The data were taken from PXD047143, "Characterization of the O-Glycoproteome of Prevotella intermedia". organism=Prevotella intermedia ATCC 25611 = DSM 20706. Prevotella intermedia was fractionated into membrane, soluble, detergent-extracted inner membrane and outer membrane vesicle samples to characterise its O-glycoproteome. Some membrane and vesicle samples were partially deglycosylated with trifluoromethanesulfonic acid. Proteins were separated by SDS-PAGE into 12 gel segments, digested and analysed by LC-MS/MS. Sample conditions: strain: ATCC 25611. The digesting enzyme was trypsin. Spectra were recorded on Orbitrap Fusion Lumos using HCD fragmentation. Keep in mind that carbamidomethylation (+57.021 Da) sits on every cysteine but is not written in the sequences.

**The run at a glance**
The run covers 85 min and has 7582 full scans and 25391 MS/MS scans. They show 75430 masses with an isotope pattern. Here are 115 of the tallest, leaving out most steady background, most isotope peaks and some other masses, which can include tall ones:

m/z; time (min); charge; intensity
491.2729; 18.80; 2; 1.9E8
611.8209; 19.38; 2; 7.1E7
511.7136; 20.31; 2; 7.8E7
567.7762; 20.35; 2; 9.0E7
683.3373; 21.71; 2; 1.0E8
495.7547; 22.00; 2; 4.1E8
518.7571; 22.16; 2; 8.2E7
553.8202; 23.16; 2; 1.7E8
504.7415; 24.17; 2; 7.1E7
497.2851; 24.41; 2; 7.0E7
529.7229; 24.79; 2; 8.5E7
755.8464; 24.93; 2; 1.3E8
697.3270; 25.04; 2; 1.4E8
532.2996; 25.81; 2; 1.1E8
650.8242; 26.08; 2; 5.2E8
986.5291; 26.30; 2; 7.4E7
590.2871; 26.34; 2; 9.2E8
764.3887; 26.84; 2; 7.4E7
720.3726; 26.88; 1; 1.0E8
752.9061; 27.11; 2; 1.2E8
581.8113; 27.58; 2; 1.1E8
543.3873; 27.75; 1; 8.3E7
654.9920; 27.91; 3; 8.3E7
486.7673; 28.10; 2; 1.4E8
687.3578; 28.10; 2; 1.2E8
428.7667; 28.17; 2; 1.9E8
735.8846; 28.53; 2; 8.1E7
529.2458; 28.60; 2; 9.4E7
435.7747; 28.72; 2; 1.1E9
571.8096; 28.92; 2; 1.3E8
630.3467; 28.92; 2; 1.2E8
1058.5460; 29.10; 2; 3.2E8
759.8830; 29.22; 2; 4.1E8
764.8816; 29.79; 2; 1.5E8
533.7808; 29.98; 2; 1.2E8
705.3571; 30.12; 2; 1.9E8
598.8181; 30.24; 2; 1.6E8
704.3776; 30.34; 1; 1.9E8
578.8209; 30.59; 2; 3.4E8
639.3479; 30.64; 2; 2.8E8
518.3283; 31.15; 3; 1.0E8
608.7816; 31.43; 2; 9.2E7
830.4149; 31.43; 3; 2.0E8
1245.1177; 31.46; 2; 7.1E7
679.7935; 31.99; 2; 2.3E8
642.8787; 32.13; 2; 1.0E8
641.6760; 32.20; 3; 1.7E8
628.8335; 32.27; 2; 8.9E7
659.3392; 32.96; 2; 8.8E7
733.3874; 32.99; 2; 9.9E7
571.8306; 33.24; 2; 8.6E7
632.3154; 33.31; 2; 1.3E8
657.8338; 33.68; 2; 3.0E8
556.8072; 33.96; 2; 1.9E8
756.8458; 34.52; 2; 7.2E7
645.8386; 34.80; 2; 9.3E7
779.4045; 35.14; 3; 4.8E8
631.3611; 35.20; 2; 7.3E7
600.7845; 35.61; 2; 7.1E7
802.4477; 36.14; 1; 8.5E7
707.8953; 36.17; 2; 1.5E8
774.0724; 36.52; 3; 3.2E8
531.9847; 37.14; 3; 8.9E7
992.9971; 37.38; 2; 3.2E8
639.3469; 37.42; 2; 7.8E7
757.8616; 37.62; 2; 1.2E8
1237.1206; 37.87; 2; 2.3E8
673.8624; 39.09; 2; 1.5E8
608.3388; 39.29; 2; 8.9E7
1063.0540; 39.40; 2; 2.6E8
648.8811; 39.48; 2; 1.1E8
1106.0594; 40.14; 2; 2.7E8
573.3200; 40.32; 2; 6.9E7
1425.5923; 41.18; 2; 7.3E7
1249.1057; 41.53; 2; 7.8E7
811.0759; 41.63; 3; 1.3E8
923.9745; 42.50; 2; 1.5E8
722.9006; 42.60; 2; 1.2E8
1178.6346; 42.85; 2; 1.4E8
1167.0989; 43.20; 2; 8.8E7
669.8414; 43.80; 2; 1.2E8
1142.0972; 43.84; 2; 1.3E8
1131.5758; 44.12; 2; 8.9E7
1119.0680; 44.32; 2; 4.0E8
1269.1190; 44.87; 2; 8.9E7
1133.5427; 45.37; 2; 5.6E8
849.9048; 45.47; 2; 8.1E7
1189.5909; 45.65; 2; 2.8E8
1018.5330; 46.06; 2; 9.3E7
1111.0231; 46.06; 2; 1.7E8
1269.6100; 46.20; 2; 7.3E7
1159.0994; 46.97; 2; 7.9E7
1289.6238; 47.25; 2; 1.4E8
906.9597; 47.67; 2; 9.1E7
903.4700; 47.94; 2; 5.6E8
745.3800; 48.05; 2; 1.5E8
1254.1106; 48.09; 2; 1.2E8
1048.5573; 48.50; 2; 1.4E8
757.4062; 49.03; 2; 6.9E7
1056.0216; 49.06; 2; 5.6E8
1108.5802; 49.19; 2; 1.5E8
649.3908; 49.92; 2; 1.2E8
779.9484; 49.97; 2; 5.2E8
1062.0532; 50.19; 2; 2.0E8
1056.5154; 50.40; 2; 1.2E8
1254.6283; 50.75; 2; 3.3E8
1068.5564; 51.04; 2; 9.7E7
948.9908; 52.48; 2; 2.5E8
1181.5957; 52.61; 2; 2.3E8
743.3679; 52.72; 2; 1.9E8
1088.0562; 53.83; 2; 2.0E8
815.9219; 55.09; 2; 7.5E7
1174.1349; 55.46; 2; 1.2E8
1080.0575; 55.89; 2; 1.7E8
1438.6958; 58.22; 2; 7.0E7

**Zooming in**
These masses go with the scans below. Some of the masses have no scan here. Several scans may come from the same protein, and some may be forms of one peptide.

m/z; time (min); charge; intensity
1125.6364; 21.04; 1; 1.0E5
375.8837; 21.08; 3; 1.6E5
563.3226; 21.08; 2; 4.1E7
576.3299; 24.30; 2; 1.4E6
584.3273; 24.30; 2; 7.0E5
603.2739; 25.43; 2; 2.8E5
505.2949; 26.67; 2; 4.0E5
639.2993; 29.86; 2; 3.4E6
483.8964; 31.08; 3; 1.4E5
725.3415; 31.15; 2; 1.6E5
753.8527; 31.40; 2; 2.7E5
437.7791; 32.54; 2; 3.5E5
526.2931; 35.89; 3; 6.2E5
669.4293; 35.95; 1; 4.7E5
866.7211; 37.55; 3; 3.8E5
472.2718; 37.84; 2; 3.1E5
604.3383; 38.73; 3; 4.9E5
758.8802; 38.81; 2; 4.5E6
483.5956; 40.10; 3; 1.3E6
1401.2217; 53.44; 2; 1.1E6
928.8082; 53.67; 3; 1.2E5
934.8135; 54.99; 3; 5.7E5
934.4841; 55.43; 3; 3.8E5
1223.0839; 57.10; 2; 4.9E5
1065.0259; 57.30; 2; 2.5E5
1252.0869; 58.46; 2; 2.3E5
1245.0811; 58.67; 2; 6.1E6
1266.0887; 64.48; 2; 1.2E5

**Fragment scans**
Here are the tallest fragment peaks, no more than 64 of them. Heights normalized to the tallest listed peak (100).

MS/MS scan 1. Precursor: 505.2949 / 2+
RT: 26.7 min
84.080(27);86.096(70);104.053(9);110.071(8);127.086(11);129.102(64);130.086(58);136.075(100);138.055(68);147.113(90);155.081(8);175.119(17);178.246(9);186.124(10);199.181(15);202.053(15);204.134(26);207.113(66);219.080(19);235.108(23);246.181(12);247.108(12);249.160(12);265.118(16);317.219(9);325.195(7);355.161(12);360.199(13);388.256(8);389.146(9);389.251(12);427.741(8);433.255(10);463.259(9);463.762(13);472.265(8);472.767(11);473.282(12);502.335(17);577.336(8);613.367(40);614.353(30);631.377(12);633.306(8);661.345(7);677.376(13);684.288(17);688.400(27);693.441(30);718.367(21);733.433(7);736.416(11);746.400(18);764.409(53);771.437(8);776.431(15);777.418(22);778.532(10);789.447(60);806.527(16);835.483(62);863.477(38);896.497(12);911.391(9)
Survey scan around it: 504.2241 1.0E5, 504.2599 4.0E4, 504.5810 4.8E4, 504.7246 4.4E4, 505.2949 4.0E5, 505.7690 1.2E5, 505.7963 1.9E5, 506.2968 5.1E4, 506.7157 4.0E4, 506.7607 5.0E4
Identified fragments: y(1) +K 147.113, y(2) +V 246.181, y(5) +PFS 577.336, y(6) +R 733.433, y(7) +Y 896.497, b(3) +LYR 433.255, b(5) +PF 677.376, b(6) +S 764.409, b(7) +V 863.477, y(1)-H2O 129.102, y(1)-NH3 130.086, y(4)-NH3 463.259, b(6)-H2O 746.400, a(2) 249.160, a(6) 736.416, a(7) 835.483, Imm-K-NH3 84.080, Imm-L/I 86.096, Imm-Y 136.075
Sequence: LYRPFSVK
Reliability: very high
From: Pyruvate:ferredoxin (Flavodoxin) oxidoreductase (nifJ, A0A2D3L4L9)

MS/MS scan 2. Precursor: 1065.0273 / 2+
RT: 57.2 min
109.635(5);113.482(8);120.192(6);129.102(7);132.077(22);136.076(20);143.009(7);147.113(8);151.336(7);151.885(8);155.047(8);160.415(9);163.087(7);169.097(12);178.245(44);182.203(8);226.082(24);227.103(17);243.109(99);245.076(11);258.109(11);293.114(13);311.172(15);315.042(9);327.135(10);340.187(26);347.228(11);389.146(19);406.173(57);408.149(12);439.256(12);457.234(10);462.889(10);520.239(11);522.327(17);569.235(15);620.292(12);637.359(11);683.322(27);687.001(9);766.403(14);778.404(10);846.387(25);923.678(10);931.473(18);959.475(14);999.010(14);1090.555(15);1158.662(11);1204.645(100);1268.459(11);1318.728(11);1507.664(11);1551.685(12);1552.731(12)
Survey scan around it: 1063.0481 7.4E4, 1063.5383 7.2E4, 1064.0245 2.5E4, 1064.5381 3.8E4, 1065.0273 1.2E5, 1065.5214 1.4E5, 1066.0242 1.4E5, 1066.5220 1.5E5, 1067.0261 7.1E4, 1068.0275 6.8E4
Identified fragments: y(1) +K 147.113, y(4) +YLV 522.327, y(5) +D 637.359, y(6) +E 766.403, y(10) 1204.645, b(2) +NQ 243.109, b(3) +Y 406.173, b(4) +Y 569.235, y(1)-H2O 129.102, y(9)-NH3 1090.555, y(16)-H2O^2 999.010, b(2)-NH3 226.082, b(3)-NH3 389.146, internal PE 227.103, internal ED 245.076, internal YE 293.114, internal YY 327.135, internal IPE 340.187, internal PEIV 439.256, internal YENI 520.239, internal PEIVED 683.322, Imm-Y 136.076
Sequence: NQYYENIPEIVEDYLVK
Reliability: very high
From: Pyruvate:ferredoxin (Flavodoxin) oxidoreductase (nifJ, A0A2D3L4L9)

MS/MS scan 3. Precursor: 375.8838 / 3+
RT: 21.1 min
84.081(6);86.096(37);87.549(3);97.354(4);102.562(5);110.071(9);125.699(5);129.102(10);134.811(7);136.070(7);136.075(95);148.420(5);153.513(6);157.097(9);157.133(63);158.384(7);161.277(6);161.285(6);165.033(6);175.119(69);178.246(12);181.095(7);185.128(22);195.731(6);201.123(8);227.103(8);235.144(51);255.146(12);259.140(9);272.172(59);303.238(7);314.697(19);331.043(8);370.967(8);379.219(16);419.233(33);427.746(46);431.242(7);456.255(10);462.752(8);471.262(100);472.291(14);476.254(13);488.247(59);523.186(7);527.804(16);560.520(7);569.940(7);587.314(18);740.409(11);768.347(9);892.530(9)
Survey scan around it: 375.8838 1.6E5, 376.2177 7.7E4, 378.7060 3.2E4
Identified fragments: y(1) +R 175.119, y(4) +PVT 472.291, y(5)^2 +R 314.697, y(6)^2 +E 379.219, y(7)^2 +P 427.746, y(8)^2 +S 471.262, y(9)^2 +L 527.804, b(2) +AL 185.128, y(2)-NH3 259.140, y(6)-NH3 740.409, y(7)-NH3^2 419.233, y(8)-NH3^2 462.752, a(2) 157.133, internal LS 201.123, internal PE 227.103, Imm-L/I 86.096
Sequence: ALSPERPVTR
Reliability: very high
From: Pyruvate:ferredoxin (Flavodoxin) oxidoreductase (nifJ, A0A2D3L4L9)

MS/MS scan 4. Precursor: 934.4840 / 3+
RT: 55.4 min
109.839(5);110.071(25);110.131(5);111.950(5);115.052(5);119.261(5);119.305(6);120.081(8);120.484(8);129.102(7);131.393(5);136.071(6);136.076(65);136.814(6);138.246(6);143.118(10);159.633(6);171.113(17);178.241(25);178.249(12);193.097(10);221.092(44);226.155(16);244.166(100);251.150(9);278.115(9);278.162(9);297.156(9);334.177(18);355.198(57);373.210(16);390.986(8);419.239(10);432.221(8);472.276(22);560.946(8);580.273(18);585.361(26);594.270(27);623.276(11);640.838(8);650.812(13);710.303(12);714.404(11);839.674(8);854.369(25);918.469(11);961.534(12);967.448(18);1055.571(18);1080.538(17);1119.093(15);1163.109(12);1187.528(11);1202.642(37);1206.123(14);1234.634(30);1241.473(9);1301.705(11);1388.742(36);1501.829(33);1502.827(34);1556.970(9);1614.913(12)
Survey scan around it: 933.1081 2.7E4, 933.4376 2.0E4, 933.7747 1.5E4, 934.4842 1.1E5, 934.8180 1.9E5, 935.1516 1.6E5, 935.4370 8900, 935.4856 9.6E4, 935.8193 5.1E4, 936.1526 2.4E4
Identified fragments: y(2) +PK 244.166, y(3) +E 373.210, y(4) +V 472.276, y(5) +L 585.361, y(6) +E 714.404, y(9) +NNL 1055.571, y(10) +F 1202.642, y(11) +V 1301.705, y(12) +S 1388.742, y(13) +I 1501.829, y(14) +I 1614.913, y(20)^2 1119.093, y(22)^2 +SS 1206.123, y(23)^2 +G 1234.634, b(2) +YG 221.092, b(3) +L 334.177, b(12) 1187.528, b(12)^2 594.270, b(13)^2 +I 650.812, y(1)-H2O 129.102, y(2)-H2O 226.155, y(3)-H2O 355.198, a(2) 193.097, internal GL-CO 143.118, internal GL 171.113, internal HI 251.150, internal PAHI 419.239, Imm-H 110.071, Imm-F 120.081, Imm-Y 136.076, y(13)+i 1502.827
Sequence: YGLGSSDTTPAHIISVFNNLELVEPK
Reliability: very high
From: Pyruvate:ferredoxin (Flavodoxin) oxidoreductase (nifJ, A0A2D3L4L9)

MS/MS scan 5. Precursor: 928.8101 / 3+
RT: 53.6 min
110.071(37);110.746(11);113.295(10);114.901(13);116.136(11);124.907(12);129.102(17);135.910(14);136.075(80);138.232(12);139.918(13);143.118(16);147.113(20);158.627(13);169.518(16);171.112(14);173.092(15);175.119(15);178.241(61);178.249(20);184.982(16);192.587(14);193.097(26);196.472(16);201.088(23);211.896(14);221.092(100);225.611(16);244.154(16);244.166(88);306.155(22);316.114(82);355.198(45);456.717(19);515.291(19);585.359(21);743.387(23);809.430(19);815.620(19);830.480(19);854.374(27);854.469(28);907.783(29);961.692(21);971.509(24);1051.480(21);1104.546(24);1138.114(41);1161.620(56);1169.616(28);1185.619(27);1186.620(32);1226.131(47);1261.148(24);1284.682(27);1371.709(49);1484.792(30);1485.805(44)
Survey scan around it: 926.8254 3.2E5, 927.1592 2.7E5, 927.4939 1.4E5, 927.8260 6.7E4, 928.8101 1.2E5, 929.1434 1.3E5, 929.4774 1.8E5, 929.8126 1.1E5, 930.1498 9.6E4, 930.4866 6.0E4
Identified fragments: y(1) +K 147.113, y(2) +P 244.166, y(5) +LVE 585.359, y(10) 1185.619, y(11) +V 1284.682, y(12) +S 1371.709, y(13) +I 1484.792, y(23)^2 1226.131, b(2) +YG 221.092, y(1)-H2O 129.102, y(3)-H2O 355.198, a(2) 193.097, internal PAH 306.155, Imm-H 110.071, Imm-Y 136.075, y(10)+i 1186.620, y(13)+i 1485.805
Sequence: YGLGSSDTTPAHIISVFN(-17.03)NLELVEPK
Reliability: very low
Next best: YGLGSSDTTPAHIISVFNN(-17.03)LELVEPK (very low)
Positional isomers that this scan does not fully resolve.
From: Pyruvate:ferredoxin (Flavodoxin) oxidoreductase (nifJ, A0A2D3L4L9), if the peptide is right

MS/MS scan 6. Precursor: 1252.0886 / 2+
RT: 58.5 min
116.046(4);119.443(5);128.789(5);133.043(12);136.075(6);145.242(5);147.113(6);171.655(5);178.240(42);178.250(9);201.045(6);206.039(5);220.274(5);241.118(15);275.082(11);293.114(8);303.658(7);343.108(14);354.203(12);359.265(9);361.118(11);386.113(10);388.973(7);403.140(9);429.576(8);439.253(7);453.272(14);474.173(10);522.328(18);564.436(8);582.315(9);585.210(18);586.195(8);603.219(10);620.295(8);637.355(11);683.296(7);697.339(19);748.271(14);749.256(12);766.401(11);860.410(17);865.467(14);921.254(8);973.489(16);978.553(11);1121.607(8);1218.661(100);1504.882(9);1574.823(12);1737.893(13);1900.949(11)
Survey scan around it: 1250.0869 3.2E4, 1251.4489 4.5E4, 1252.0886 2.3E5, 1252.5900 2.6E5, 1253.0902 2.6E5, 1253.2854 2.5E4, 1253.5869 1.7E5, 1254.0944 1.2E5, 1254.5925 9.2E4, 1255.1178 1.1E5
Compared with scan 2, the neutral mass is about 374.12 Da heavier. Recurring here: that scan's y(1), y(4), y(5) and y(6).
Identified fragments: y(1) +K 147.113, y(3) +LV 359.265, y(4) +Y 522.328, y(5) +D 637.355, y(6) +E 766.401, y(7) +V 865.467, y(8) +I 978.553, y(9) +E(+14.02) 1121.607, y(10) +P 1218.661, y(13) +ENI 1574.823, y(14) +Y 1737.893, y(15) +Y 1900.949, b(3) +EAC 361.118, b(5) +NQ 603.219, b(3)-H2O 343.108, b(5)-H2O 585.210, b(5)-NH3 586.195, b(6)-H2O 748.271, b(6)-NH3 749.256, internal PE(+14.02) 241.118, internal CN 275.082, internal YE 293.114, internal IPE(+14.02) 354.203, internal CNQ 403.140, internal PE(+14.02)IV 453.272, internal ACNQ 474.173, internal PE(+14.02)IVE 582.315, internal PE(+14.02)IVED 697.339, Imm-C(cam) 133.043, Imm-Y 136.075
Sequence: EACNQYYENIPE(+14.02)IVEDYLVK
Reliability: high
From: Pyruvate:ferredoxin (Flavodoxin) oxidoreductase (nifJ, A0A2D3L4L9)

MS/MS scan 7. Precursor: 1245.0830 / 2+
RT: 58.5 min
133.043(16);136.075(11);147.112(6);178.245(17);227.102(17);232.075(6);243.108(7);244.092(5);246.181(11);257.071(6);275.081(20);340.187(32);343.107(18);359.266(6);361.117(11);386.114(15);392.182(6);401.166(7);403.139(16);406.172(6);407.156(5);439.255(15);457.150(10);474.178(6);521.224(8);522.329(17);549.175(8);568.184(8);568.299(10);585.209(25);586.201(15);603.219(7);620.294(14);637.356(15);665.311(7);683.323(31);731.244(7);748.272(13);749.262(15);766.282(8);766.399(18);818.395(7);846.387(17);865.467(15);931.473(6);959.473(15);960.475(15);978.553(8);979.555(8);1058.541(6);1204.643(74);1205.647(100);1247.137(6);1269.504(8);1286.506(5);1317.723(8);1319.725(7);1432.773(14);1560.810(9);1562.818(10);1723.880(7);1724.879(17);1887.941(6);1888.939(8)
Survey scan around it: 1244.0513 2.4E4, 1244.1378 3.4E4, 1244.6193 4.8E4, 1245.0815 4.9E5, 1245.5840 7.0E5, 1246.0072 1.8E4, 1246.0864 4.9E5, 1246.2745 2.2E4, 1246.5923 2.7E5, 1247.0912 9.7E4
Relative to scan 6, the neutral mass is about 14.01 Da lighter. The peaks in common include scan 6's b(5), y(1), y(3), y(4), y(5), y(6), y(7) and y(8). Shifted by that mass: that scan's y(10) to 1204.643, y(13) to 1560.810, y(14) to 1723.880.
Identified fragments: y(1) +K 147.112, y(2) +V 246.181, y(3) +L 359.266, y(4) +Y 522.329, y(5) +D 637.356, y(6) +E 766.399, y(7) +V 865.467, y(8) +I 978.553, y(10) +PE 1204.643, y(11) +I 1317.723, y(13) +EN 1560.810, y(14) +Y 1723.880, b(3) +EAC 361.117, b(5) +NQ 603.219, b(6) +Y 766.282, b(3)-H2O 343.107, b(4)-H2O 457.150, b(5)-H2O 585.209, b(6)-H2O 748.272, b(6)-NH3 749.262, internal IPE 340.187, internal DYL 392.182, internal CNQ 403.139, internal NQY 406.172, internal YEN 407.156, internal PEIV 439.255, internal ACNQ 474.178, internal EDYL 521.224, internal PEIVE 568.299, internal PEIVED 683.323, Imm-C(cam) 133.043, Imm-Y 136.075, y(8)+i 979.555, y(10)+i 1205.647
Sequence: EACNQYYENIPEIVEDYLVK
Reliability: very high
From: Pyruvate:ferredoxin (Flavodoxin) oxidoreductase (nifJ, A0A2D3L4L9)

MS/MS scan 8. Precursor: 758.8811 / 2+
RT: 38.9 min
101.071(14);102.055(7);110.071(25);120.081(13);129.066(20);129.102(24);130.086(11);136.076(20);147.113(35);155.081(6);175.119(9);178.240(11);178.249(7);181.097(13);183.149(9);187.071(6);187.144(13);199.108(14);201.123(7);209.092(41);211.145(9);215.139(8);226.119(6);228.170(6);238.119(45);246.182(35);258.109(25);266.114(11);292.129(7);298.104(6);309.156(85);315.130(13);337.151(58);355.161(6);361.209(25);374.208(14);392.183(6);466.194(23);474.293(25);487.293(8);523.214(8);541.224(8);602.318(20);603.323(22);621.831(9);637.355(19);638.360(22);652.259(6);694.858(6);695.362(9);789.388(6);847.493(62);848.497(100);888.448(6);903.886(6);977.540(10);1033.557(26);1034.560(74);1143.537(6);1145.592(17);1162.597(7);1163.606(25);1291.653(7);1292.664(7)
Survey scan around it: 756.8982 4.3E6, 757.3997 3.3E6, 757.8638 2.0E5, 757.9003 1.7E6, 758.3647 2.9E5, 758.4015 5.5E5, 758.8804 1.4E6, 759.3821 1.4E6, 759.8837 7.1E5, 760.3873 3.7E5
Identified fragments: y(1) +K 147.113, y(2) +V 246.182, y(3) +D 361.209, y(4) +L 474.293, y(5) +Y 637.355, y(7) +PL 847.493, y(9) +GE 1033.557, y(10) +E 1162.597, b(4) 355.161, b(6) +EG 541.224, y(1)-H2O 129.102, y(1)-NH3 130.086, y(2)-H2O 228.170, b(2)-H2O 209.092, b(3)-H2O 266.114, b(4)-H2O 337.151, b(5)-H2O 466.194, b(6)-H2O 523.214, b(7)-H2O 652.259, a(1) 102.055, a(2) 199.108, internal PGA 226.119, internal GAE 258.109, internal GAEG 315.130, internal PLY 374.208, internal YLD 392.183, internal PLYL 487.293, internal PLYLD 602.318, Imm-Y 136.076
Sequence: EPGAEGEPLYLDVK
Reliability: very high
From: Pyruvate:ferredoxin (Flavodoxin) oxidoreductase (nifJ, A0A2D3L4L9)

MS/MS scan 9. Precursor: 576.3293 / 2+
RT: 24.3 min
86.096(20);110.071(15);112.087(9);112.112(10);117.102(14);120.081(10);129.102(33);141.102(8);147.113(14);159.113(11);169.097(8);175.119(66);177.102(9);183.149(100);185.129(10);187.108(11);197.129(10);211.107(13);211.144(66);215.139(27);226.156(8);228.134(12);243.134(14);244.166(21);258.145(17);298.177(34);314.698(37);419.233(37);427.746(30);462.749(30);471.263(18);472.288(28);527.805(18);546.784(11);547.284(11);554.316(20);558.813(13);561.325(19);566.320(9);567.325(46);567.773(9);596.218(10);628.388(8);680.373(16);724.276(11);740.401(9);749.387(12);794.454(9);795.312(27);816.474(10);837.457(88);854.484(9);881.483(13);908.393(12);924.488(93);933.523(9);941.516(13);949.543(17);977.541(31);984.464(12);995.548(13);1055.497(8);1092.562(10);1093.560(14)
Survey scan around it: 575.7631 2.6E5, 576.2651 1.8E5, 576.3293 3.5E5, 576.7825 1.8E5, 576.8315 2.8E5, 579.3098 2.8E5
Against scan 3, this peptide measures about 26.01 Da heavier. Shared peaks include that scan's y(1), y(4), y(5)^2, y(7)^2, y(8)^2 and y(9)^2. Moved by the same mass: scan 3's b(2) to 211.144.
Identified fragments: y(1) +R 175.119, y(4) +PVT 472.288, y(5) +R 628.388, y(5)^2 314.698, y(7) +PE 854.484, y(7)^2 427.746, y(8) +S 941.516, y(8)^2 471.263, y(9)^2 +L 527.805, b(2) +(+26.02)-AL 211.144, b(3) +S 298.177, b(6) +PER 680.373, b(9) +PVT 977.541, y(6)-NH3 740.401, y(7)-NH3 837.457, y(7)-NH3^2 419.233, y(8)-NH3 924.488, y(8)-NH3^2 462.749, a(2) 183.149, a(9) 949.543, p-H2O^2 567.325, internal PV 197.129, Imm-L/I 86.096, Imm-R-NH3 112.087
Sequence: (+26.02)-ALSPERPVTR
Reliability: moderate
From: Pyruvate:ferredoxin (Flavodoxin) oxidoreductase (nifJ, A0A2D3L4L9), if the peptide is right

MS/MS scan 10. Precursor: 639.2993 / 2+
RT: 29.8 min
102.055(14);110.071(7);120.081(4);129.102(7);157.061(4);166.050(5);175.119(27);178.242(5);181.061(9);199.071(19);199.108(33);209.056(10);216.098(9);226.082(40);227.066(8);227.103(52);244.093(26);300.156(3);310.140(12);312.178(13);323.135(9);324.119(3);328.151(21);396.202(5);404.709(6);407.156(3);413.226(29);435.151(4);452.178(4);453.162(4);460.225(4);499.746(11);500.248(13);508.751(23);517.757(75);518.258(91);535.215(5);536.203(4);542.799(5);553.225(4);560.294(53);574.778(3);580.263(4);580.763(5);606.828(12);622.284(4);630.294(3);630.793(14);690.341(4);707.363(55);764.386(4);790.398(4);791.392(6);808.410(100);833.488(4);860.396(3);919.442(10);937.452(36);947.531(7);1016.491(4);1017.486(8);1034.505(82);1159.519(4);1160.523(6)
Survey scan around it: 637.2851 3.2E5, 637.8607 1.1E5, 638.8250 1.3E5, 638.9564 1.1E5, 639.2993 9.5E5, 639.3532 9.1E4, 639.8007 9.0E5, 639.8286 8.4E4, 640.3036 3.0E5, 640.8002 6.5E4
Identified fragments: y(1) +R 175.119, y(2) +H 312.178, y(3) +T 413.226, y(4) +F 560.294, y(5) +F 707.363, y(6) +T 808.410, y(6)^2 404.709, y(7) +E 937.452, y(8) +P 1034.505, y(8)^2 517.757, y(9)^2 +N 574.778, b(2) +EN 244.093, y(3)-NH3 396.202, y(5)-NH3 690.341, y(6)-H2O 790.398, y(7)-H2O 919.442, y(7)-H2O^2 460.225, y(8)-H2O 1016.491, y(8)-NH3 1017.486, y(8)-H2O^2 508.751, b(2)-H2O 226.082, b(2)-NH3 227.066, b(3)-H2O 323.135, b(3)-NH3 324.119, b(4)-H2O 452.178, b(4)-NH3 453.162, b(5)-H2O 553.225, a(1) 102.055, a(2) 216.098, p-H2O^2 630.294, internal PE-CO 199.108, internal PE 227.103, internal PET-H2O 310.140, internal PET 328.151, internal PETFF 622.284, Imm-H 110.071, Imm-F 120.081, y(8)^2+i 518.258
Sequence: ENPETFFTHR
Reliability: very high
From: Pyruvate:ferredoxin (Flavodoxin) oxidoreductase (nifJ, A0A2D3L4L9)

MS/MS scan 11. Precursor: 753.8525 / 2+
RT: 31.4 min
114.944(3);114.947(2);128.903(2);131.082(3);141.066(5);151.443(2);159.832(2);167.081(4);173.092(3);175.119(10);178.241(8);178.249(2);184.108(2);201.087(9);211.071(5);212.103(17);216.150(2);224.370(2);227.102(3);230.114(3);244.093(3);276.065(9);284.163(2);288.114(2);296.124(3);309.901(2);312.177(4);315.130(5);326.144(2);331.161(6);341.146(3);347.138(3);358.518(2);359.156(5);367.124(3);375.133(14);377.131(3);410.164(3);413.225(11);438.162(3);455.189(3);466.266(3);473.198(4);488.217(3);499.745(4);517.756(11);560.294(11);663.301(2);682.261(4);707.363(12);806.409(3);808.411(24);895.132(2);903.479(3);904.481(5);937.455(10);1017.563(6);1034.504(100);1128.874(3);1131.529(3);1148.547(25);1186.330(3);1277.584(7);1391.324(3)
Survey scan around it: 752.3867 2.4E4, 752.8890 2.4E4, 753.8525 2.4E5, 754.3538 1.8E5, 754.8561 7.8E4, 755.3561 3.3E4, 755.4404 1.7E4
Against scan 10, this peptide measures about 229.11 Da heavier. Recurring here: scan 10's y(2), y(3), y(4), y(5), y(6), y(7), y(8) and y(8)^2. Moved by the same mass: that scan's b(2) to 473.198 (b(5) here).
Identified fragments: y(1) +R 175.119, y(2) +H 312.177, y(3) +T 413.225, y(4) +F 560.294, y(5) +F 707.363, y(6) +T 808.411, y(7) +E 937.455, y(8) +P 1034.504, y(8)^2 517.756, y(9) +N 1148.547, y(10) +E 1277.584, b(3) +GTA 230.114, b(4) +E 359.156, b(5) +N 473.198, y(9)-NH3 1131.529, b(2)-H2O 141.066, b(3)-H2O 212.103, b(4)-H2O 341.146, b(5)-H2O 455.189, b(7)-NH3 682.261, a(2) 131.082, a(4) 331.161, internal TA 173.092, internal AE 201.087, internal PE 227.102, internal EN 244.093, internal AEN 315.130
Sequence: GTAENPETFFTHR
Reliability: very high
From: Pyruvate:ferredoxin (Flavodoxin) oxidoreductase (nifJ, A0A2D3L4L9)

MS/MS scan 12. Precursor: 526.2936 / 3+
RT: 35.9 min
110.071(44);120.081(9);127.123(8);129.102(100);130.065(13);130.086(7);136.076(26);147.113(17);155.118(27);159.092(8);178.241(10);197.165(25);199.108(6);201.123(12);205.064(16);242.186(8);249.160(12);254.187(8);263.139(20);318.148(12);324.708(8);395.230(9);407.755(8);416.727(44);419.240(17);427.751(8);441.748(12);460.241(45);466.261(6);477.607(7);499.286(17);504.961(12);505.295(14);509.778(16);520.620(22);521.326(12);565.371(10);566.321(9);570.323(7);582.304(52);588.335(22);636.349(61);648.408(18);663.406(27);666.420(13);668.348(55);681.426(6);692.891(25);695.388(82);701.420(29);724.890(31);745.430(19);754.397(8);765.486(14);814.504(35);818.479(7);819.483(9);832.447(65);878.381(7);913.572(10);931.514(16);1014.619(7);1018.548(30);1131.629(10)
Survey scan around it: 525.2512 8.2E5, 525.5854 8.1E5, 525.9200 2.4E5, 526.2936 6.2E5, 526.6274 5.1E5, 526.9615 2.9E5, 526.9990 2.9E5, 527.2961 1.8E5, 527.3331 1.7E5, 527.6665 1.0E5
Identified fragments: y(2) +PF 263.139, y(3) +R 419.240, y(4) +Y 582.304, y(5) +L 695.388, y(6) +H 832.447, y(6)^2 416.727, y(7) +V 931.514, y(7)^2 466.261, y(8) +S 1018.548, y(8)^2 509.778, y(9) +I 1131.629, y(9)^2 566.321, y(11)^2 +GM(+15.99) 668.348, y(12)^2 +I 724.890, b(2) +KI 242.186, b(7) 745.430, b(8)^2 +H 441.748, y(11)-CH4SO^2 636.349, y(12)-CH4SO^2 692.891, b(7)-CH4SO 681.426, p-CH4SO^3 504.961, p-NH3^3 520.620, internal IS 201.123, internal GM(+15.99) 205.064, internal IGM(+15.99) 318.148, Imm-H 110.071, Imm-F 120.081, Imm-Y 136.076, p-CH4SO^3+i 505.295
Sequence: KIGM(+15.99)ISVHLYRPF
Reliability: very high
From: Pyruvate:ferredoxin (Flavodoxin) oxidoreductase (nifJ, A0A2D3L4L9)

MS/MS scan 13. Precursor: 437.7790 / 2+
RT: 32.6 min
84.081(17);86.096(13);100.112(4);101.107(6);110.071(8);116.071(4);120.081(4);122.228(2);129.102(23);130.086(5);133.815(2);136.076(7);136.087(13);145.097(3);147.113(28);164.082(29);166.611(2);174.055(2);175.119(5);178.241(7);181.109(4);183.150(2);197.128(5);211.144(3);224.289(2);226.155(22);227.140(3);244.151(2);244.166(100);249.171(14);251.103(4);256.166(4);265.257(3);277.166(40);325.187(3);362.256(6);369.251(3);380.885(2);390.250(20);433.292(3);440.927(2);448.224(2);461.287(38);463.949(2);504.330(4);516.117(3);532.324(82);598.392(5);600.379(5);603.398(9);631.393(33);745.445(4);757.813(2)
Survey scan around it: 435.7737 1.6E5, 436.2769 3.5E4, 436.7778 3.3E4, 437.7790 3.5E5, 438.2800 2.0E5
Identified fragments: y(1) +K 147.113, y(2) +P 244.166, y(6) 598.392, b(1) +(+26.02)-H 164.082, b(2) +L 277.166, b(3) +L 390.250, b(4) +A 461.287, b(5) +A 532.324, b(6) +V 631.393, y(1)-H2O 129.102, y(1)-NH3 130.086, y(2)-H2O 226.155, y(2)-NH3 227.140, a(1) 136.087, a(2) 249.171, a(3) 362.256, a(4) 433.292, a(5) 504.330, a(6) 603.398, internal VP 197.128, internal LAA 256.166, internal LLAA 369.251, Imm-K-NH3 84.081, Imm-L/I 86.096, Imm-K 101.107, Imm-H 110.071
Sequence: (+26.02)-HLLAAVPK
Reliability: high
From: Pyruvate:ferredoxin (Flavodoxin) oxidoreductase (nifJ, A0A2D3L4L9)

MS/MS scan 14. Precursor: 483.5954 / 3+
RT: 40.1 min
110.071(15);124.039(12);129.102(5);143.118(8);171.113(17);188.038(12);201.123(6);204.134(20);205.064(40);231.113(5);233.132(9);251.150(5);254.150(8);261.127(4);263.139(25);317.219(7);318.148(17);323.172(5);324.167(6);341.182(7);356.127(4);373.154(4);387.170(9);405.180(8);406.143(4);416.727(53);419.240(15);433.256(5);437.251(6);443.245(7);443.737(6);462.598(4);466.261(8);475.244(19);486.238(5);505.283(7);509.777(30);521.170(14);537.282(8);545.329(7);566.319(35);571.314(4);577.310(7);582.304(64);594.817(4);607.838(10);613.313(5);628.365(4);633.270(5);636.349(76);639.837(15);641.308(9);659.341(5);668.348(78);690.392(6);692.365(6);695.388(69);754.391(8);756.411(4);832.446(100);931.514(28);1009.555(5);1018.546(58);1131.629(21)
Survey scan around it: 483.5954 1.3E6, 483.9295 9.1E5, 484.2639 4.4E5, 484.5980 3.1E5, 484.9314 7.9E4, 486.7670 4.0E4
Relative to scan 12, the neutral mass is about 128.09 Da lighter. Shared peaks include scan 12's y(6)^2, y(7), y(7)^2, y(8), y(8)^2, y(9), y(9)^2 and y(11)^2.
Identified fragments: y(2) +PF 263.139, y(3) +R 419.240, y(4) +Y 582.304, y(5) +L 695.388, y(6) +H 832.446, y(6)^2 416.727, y(7) +V 931.514, y(7)^2 466.261, y(8) +S 1018.546, y(8)^2 509.777, y(9) +I 1131.629, y(9)^2 566.319, y(10)^2 +M(+15.99) 639.837, y(11)^2 +G 668.348, b(2) +IG 171.113, b(3) +M(+15.99) 318.148, b(7) 754.391, y(10)-CH4SO^2 607.838, y(11)-CH4SO^2 636.349, y(11)-H2O^2 659.341, b(3)-CH4SO 254.150, b(7)-CH4SO 690.392, a(2) 143.118, internal IS 201.123, internal GM(+15.99) 205.064, internal M(+15.99)I-CO 233.132, internal HL 251.150, internal M(+15.99)I 261.127, internal SVH 324.167, internal GM(+15.99)IS 405.180, internal LYR 433.256, internal ISVH 437.251, Imm-H 110.071
Sequence: IGM(+15.99)ISVHLYRPF
Reliability: very high
From: Pyruvate:ferredoxin (Flavodoxin) oxidoreductase (nifJ, A0A2D3L4L9)

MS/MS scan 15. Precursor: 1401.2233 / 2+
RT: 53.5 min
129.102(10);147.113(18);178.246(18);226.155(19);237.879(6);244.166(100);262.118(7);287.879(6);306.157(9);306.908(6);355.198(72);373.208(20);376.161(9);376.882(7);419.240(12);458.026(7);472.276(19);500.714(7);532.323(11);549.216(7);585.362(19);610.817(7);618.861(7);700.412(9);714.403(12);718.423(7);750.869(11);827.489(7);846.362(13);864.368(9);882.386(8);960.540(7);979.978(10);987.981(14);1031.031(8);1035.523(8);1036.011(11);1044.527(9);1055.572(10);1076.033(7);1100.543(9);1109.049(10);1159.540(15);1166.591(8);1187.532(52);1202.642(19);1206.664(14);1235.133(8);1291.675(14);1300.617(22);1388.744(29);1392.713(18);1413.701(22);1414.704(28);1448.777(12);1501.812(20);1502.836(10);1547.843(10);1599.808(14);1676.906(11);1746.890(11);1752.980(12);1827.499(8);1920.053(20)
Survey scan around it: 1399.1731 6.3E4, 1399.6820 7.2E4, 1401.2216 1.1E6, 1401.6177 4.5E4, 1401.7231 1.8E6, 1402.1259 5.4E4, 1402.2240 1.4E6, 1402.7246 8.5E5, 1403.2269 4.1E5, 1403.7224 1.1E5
The same neutral mass as scan 4, in a different charge state, but 2 min earlier. Shared peaks include scan 4's y(3), y(4), y(5), y(6), y(9), y(10), y(12) and y(13).
Identified fragments: y(1) +K 147.113, y(2) +P 244.166, y(3) +E 373.208, y(4) +V 472.276, y(5) +L 585.362, y(6) +E 714.403, y(7) +L 827.489, y(9) +NN 1055.572, y(10) +F 1202.642, y(12) +SV 1388.744, y(13) +I 1501.812, y(17) 1920.053, y(17)^2 960.540, b(9) 882.386, b(12) +PAH 1187.532, b(13) +I 1300.617, b(14) +I 1413.701, b(15)^2 +S 750.869, b(16) +V 1599.808, b(19)^2 +FNN 987.981, b(20)^2 +L 1044.527, b(21)^2 +E 1109.049, y(1)-H2O 129.102, y(2)-H2O 226.155, y(3)-H2O 355.198, b(9)-H2O 864.368, b(20)-H2O^2 1035.523, b(20)-NH3^2 1036.011, b(21)-NH3^2 1100.543, a(12) 1159.540, p-NH3^2 1392.713, internal FN 262.118, internal PAH 306.157, internal FNN 376.161, internal PAHI 419.240, internal PAHII 532.323, b(14)+i 1414.704
Sequence: YGLGSSDTTPAHIISVFNNLELVEPK
Reliability: very high
From: Pyruvate:ferredoxin (Flavodoxin) oxidoreductase (nifJ, A0A2D3L4L9)

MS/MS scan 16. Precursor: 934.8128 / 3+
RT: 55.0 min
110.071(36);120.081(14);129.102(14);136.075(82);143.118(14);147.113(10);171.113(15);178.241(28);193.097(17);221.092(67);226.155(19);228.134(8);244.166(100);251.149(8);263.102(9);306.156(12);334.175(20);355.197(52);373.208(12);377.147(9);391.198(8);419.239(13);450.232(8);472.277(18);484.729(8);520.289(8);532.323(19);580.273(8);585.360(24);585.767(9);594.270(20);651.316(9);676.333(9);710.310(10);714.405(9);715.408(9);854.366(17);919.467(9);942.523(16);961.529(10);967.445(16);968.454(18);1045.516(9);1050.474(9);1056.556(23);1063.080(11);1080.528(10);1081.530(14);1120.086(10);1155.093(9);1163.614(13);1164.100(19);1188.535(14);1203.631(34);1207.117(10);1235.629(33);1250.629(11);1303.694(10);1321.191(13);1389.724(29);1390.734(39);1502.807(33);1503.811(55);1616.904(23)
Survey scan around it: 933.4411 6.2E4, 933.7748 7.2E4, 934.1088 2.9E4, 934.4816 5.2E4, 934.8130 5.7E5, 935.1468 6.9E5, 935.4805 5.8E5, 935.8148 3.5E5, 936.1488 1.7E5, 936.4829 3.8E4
Compared with scan 15, this peptide measures about 0.98 Da heavier. Shared peaks include scan 15's y(1), y(2), y(3), y(4), y(5) and y(6). Moved by the same mass: that scan's y(9) to 1056.556, y(10) to 1203.631, y(12) to 1389.724, y(13) to 1502.807.
Identified fragments: y(1) +K 147.113, y(2) +P 244.166, y(3) +E 373.208, y(4) +V 472.277, y(5) +L 585.360, y(6) +E 714.405, y(8) +N(+0.98)L 942.523, y(9) +N 1056.556, y(10) +F 1203.631, y(12) +SV 1389.724, y(13) +I 1502.807, b(2) +YG 221.092, b(3) +L 334.175, b(4) +G 391.198, b(11) 1050.474, b(12)^2 +H 594.270, y(1)-H2O 129.102, y(2)-H2O 226.155, y(3)-H2O 355.197, a(2) 193.097, internal GL-CO 143.118, internal GL 171.113, internal GLG 228.134, internal HI 251.149, internal PAH 306.156, internal FNN(+0.98) 377.147, internal PAHI 419.239, internal PAHII 532.323, Imm-H 110.071, Imm-F 120.081, Imm-Y 136.075, y(12)+i 1390.734, y(13)+i 1503.811
Sequence: YGLGSSDTTPAHIISVFNN(+0.98)LELVEPK
Reliability: high
Next best: YGLGSSDTTPAHIISVFN(+0.98)NLELVEPK (very low)
Positional isomers that this scan does not fully resolve.
From: Pyruvate:ferredoxin (Flavodoxin) oxidoreductase (nifJ, A0A2D3L4L9)

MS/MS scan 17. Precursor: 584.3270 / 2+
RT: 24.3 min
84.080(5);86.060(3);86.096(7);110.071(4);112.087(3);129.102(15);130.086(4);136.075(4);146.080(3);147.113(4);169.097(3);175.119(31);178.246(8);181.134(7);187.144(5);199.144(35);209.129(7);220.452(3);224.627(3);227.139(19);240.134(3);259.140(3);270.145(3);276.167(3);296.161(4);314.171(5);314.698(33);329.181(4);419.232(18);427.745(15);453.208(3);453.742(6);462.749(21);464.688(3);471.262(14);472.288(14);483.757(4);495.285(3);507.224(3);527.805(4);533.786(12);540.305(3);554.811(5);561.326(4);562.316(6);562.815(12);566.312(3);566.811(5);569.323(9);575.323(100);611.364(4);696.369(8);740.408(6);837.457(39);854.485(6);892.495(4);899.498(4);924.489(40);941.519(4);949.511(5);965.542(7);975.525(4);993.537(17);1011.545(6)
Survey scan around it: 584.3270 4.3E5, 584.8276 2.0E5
Against scan 3, the neutral mass is about 42.01 Da heavier. The peaks in common include scan 3's y(1), y(4), y(5)^2, y(7)^2, y(8)^2 and y(9)^2. Moved by the same mass: scan 3's b(2) to 227.139.
Identified fragments: y(1) +R 175.119, y(2) +T 276.167, y(4) +PV 472.288, y(5)^2 +R 314.698, y(7) +PE 854.485, y(7)^2 427.745, y(8) +S 941.519, y(8)^2 471.262, y(9)^2 +L 527.805, b(2) +(+42.01)-AL 227.139, b(3) +S 314.171, b(6) +PER 696.369, b(8) +PV 892.495, b(9) +T 993.537, y(2)-NH3 259.140, y(5)-NH3 611.364, y(6)-NH3 740.408, y(7)-NH3 837.457, y(7)-NH3^2 419.232, y(8)-NH3 924.489, y(8)-NH3^2 462.749, b(2)-H2O 209.129, b(3)-H2O 296.161, b(9)-H2O 975.525, a(1) 86.060, a(2) 199.144, a(9) 965.542, p-H2O^2 575.323, Imm-L/I 86.096, Imm-R-NH3 112.087
Sequence: (+42.01)-ALSPERPVTR
Reliability: high
From: Pyruvate:ferredoxin (Flavodoxin) oxidoreductase (nifJ, A0A2D3L4L9)

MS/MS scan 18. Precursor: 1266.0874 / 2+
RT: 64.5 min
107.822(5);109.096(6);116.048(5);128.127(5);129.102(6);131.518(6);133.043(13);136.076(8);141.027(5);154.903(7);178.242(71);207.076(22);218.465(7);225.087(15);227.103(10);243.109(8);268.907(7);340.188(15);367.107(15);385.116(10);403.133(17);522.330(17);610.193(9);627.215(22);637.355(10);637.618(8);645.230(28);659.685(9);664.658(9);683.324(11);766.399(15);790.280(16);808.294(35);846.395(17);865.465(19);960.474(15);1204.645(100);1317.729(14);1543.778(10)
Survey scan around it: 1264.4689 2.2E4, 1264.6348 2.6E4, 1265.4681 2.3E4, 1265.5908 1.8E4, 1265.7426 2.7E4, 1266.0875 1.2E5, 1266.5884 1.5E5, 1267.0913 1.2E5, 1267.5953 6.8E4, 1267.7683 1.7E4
Identified fragments: y(4) 522.330, y(5) +D 637.355, y(6) +E 766.399, y(7) +V 865.465, y(10) +PEI 1204.645, y(11) +I 1317.729, b(5) 645.230, b(6) +Y 808.294, y(1)-H2O 129.102, y(13)-NH3 1543.778, b(2)-H2O 225.087, b(3)-H2O 385.116, b(5)-H2O 627.215, b(6)-H2O 790.280, internal PE 227.103, internal NQ 243.109, internal IPE 340.188, internal PEIVED 683.324, Imm-C(cam) 133.043, Imm-Y 136.076
Sequence: (+42.01)-EACNQYYENIPEIVEDYLVK
Reliability: low
From: Pyruvate:ferredoxin (Flavodoxin) oxidoreductase (nifJ, A0A2D3L4L9), if the peptide is right

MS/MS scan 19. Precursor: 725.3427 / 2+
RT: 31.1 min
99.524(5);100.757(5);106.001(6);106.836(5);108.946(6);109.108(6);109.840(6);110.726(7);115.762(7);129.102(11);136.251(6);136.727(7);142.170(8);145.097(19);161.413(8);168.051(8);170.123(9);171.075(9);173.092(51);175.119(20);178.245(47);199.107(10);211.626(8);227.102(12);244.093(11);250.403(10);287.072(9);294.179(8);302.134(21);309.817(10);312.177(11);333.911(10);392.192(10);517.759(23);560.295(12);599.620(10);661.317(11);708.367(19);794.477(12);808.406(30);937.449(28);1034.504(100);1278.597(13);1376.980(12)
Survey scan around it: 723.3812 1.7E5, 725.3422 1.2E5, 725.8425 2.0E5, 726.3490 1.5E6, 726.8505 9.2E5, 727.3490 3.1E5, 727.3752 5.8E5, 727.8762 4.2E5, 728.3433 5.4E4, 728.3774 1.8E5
Compared with scan 11, the neutral mass is about 57.02 Da lighter. Recurring here: scan 11's y(1), y(2), y(4), y(6), y(7), y(8) and y(8)^2. Shifted by that mass: scan 11's b(3) to 173.092 (b(2) here), b(4) to 302.134 (b(3) here).
Identified fragments: y(1) +R 175.119, y(2) +H 312.177, y(4) +FT 560.295, y(6) +TF 808.406, y(7) +E 937.449, y(8) +P 1034.504, y(8)^2 517.759, b(2) +TA 173.092, b(3) +E 302.134, a(2) 145.097, internal PE-CO 199.107, internal PE 227.102, internal EN 244.093
Sequence: TAENPETFFTHR
Reliability: very high
From: Pyruvate:ferredoxin (Flavodoxin) oxidoreductase (nifJ, A0A2D3L4L9)

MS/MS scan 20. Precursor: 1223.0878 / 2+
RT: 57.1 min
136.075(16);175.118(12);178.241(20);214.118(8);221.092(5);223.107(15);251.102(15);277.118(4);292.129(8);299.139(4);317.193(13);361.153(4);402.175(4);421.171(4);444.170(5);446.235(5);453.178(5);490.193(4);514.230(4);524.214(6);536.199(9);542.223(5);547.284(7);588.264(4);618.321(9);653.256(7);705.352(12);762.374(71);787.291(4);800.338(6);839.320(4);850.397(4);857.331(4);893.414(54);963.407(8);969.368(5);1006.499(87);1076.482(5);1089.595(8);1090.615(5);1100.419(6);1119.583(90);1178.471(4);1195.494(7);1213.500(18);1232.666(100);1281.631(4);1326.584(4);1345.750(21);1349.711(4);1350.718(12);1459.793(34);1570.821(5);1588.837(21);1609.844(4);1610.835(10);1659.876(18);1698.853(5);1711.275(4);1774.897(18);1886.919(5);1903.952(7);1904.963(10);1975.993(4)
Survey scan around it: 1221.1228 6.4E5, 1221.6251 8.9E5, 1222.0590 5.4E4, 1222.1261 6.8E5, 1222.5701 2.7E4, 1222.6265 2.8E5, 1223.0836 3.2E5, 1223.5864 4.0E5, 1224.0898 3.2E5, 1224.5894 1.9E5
Identified fragments: y(1) +R 175.118, y(3) +AA 317.193, y(4) +E 446.235, y(5) +T 547.284, y(6) +A 618.321, y(7) +S 705.352, y(8) +G 762.374, y(9) +M 893.414, y(10) +L 1006.499, y(11) +I 1119.583, y(12) +I 1232.666, y(13) +I 1345.750, y(14) +N 1459.793, y(15) +E 1588.837, y(16) +A 1659.876, y(17) +D 1774.897, y(18) +E 1903.952, b(2) +SY 251.102, b(5) +YGA 542.223, b(8) +EDA 857.331, b(10) +EN 1100.419, b(11) +I 1213.500, b(12) +I 1326.584, y(15)-H2O 1570.821, y(18)-NH3 1886.919, b(4)-H2O 453.178, b(5)-H2O 524.214, b(6)-H2O 653.256, b(8)-H2O 839.320, b(11)-H2O 1195.494, a(2) 223.107, a(5) 514.230, internal YG 221.092, internal YGA 292.129, internal YGAE 421.171, Imm-Y 136.075, y(18)+i 1904.963
Sequence: SYYGAEDAENIIILMGSATEAAR
Reliability: very high
From: Pyruvate:ferredoxin (Flavodoxin) oxidoreductase (nifJ, A0A2D3L4L9)

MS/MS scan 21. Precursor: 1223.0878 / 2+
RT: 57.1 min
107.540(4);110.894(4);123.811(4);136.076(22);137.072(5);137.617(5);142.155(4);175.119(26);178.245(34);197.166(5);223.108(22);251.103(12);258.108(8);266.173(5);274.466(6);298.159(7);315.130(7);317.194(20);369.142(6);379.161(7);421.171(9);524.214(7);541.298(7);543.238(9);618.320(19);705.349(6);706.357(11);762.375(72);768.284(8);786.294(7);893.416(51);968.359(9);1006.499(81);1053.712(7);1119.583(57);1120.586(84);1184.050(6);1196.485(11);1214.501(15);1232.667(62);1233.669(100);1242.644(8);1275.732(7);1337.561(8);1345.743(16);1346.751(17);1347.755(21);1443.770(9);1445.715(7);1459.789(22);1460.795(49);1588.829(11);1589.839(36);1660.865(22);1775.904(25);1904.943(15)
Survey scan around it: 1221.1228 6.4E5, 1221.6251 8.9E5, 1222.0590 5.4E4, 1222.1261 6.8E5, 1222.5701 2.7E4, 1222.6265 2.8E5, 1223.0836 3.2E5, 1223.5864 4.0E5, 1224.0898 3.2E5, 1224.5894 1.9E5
The same precursor as scan 20 and at about the same time. Shared peaks include that scan's y(8), y(9), y(10), y(11), y(12), y(13), y(14) and y(15).
Identified fragments: y(1) +R 175.119, y(3) +AA 317.194, y(6) +ATE 618.320, y(7) +S 705.349, y(8) +G 762.375, y(9) +M 893.416, y(10) +L 1006.499, y(11) +I 1119.583, y(12) +I 1232.667, y(13) +I 1345.743, y(14) +N 1459.789, y(15) +E 1588.829, b(2) +SY 251.103, b(7) 786.294, b(5)-H2O 524.214, b(7)-H2O 768.284, b(9)-H2O 968.359, b(11)-NH3 1196.485, a(2) 223.108, internal GAE 258.108, internal AEN 315.130, internal YGAE 421.171, Imm-Y 136.076, y(13)+i 1346.751, y(13)+2i 1347.755
Sequence: SYYGAEDAENIIILMGSATEAAR
Reliability: very high
From: Pyruvate:ferredoxin (Flavodoxin) oxidoreductase (nifJ, A0A2D3L4L9)

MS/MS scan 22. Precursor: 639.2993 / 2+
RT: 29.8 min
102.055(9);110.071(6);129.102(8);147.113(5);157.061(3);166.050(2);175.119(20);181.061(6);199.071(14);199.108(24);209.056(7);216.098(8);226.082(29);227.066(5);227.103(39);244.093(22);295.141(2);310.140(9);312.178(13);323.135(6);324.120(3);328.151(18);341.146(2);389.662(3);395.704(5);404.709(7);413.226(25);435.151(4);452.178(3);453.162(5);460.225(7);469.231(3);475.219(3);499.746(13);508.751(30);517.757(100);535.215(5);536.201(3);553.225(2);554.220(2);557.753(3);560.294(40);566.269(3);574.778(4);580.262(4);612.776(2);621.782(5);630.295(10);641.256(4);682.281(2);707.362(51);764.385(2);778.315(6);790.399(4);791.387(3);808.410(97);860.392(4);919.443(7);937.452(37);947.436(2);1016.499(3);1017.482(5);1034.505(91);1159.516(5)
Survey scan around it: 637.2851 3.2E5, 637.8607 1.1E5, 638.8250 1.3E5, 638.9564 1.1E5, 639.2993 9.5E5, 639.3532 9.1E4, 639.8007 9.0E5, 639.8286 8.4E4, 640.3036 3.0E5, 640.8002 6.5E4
The same precursor as scan 10 and at about the same time. Shared peaks include that scan's y(4), y(5), y(6), y(6)^2, y(7), y(8), y(8)^2 and y(9)^2.
Identified fragments: y(1) +R 175.119, y(2) +H 312.178, y(3) +T 413.226, y(4) +F 560.294, y(5) +F 707.362, y(6) +T 808.410, y(6)^2 404.709, y(7) +E 937.452, y(7)^2 469.231, y(8) +P 1034.505, y(8)^2 517.757, y(9)^2 +N 574.778, b(2) +EN 244.093, b(3) +P 341.146, y(6)-H2O 790.399, y(6)-NH3 791.387, y(6)-H2O^2 395.704, y(7)-H2O 919.443, y(7)-H2O^2 460.225, y(8)-H2O 1016.499, y(8)-NH3 1017.482, y(8)-H2O^2 508.751, y(9)-NH3^2 566.269, b(2)-H2O 226.082, b(2)-NH3 227.066, b(3)-H2O 323.135, b(3)-NH3 324.120, b(4)-H2O 452.178, b(4)-NH3 453.162, b(5)-H2O 553.225, a(1) 102.055, a(2) 216.098, p-H2O^2 630.295, internal PE-CO 199.108, internal PE 227.103, internal PET-H2O 310.140, internal PET 328.151, internal PETF 475.219, Imm-H 110.071
Sequence: ENPETFFTHR
Reliability: very high
From: Pyruvate:ferredoxin (Flavodoxin) oxidoreductase (nifJ, A0A2D3L4L9)

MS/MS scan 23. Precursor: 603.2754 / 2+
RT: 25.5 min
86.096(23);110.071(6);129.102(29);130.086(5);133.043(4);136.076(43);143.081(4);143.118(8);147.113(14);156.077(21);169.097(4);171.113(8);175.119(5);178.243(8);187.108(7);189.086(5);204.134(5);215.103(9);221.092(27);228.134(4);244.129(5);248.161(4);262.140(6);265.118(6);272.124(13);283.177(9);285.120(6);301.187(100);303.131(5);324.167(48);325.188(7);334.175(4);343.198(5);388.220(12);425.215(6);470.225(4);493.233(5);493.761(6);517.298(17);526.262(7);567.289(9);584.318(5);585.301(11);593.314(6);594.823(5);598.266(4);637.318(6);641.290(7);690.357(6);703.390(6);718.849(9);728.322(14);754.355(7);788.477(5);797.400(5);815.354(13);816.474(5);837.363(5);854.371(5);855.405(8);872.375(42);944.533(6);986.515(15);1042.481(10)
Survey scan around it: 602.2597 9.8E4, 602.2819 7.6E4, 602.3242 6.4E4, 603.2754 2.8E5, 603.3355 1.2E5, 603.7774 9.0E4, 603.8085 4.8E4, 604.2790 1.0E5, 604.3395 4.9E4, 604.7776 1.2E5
Identified fragments: y(1) +H 156.077, y(3) +PA 324.167, y(4) +T 425.215, y(5) +T 526.262, y(6) +D 641.290, y(7) +S 728.322, y(8) +S 815.354, y(9) +G 872.375, y(10)^2 +L 493.233, y(11) +G 1042.481, b(2) +YG 221.092, b(3) +L 334.175, y(9)-H2O 854.371, internal GLG 228.134, Imm-L/I 86.096, Imm-H 110.071, Imm-Y 136.076
Sequence: YGLGSSDTTPAH
Reliability: very high
From: Pyruvate:ferredoxin (Flavodoxin) oxidoreductase (nifJ, A0A2D3L4L9)

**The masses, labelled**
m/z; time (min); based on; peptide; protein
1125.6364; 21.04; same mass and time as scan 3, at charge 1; ALSPERPVTR; nifJ
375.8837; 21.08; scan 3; ALSPERPVTR; nifJ
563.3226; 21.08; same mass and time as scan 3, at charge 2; ALSPERPVTR; nifJ
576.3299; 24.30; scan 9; (+26.02)-ALSPERPVTR (uncertain); nifJ, if the peptide is right
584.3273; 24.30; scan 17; (+42.01)-ALSPERPVTR; nifJ
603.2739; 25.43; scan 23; YGLGSSDTTPAH; nifJ
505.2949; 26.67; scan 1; LYRPFSVK; nifJ
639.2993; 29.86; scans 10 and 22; ENPETFFTHR; nifJ
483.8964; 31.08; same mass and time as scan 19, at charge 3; TAENPETFFTHR; nifJ
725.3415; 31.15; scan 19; TAENPETFFTHR; nifJ
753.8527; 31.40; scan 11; GTAENPETFFTHR; nifJ
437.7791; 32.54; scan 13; (+26.02)-HLLAAVPK; nifJ
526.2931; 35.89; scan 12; KIGM(+15.99)ISVHLYRPF; nifJ
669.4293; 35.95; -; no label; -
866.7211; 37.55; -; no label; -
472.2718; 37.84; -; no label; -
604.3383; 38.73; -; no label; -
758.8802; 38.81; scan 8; EPGAEGEPLYLDVK; nifJ
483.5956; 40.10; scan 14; IGM(+15.99)ISVHLYRPF; nifJ
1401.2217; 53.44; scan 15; YGLGSSDTTPAHIISVFNNLELVEPK; nifJ
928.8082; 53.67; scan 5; YGLGSSDTTPAHIISVFN(-17.03)NLELVEPK (only a guess); nifJ, if the peptide is right
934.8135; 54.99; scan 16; YGLGSSDTTPAHIISVFNN(+0.98)LELVEPK (site uncertain); nifJ
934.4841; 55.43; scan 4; YGLGSSDTTPAHIISVFNNLELVEPK; nifJ
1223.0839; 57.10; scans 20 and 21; SYYGAEDAENIIILMGSATEAAR; nifJ
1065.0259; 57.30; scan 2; NQYYENIPEIVEDYLVK; nifJ
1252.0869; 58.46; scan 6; EACNQYYENIPE(+14.02)IVEDYLVK; nifJ
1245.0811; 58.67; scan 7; EACNQYYENIPEIVEDYLVK; nifJ
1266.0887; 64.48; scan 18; (+42.01)-EACNQYYENIPEIVEDYLVK (only a guess); nifJ, if the peptide is right

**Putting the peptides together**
- Scans 1, 2, 3, 4, 6, 7, 8, 10, 11, 12, 13, 14, 15, 16, 17, 19, 20, 21, 22 and 23: 14 peptides of Pyruvate:ferredoxin (Flavodoxin) oxidoreductase (nifJ, A0A2D3L4L9). These scans cover residues 209-251, 264-286, 298-321, 334-347 and 364-389 of its 1188 residues. Scans 5, 9 and 18 may belong here too.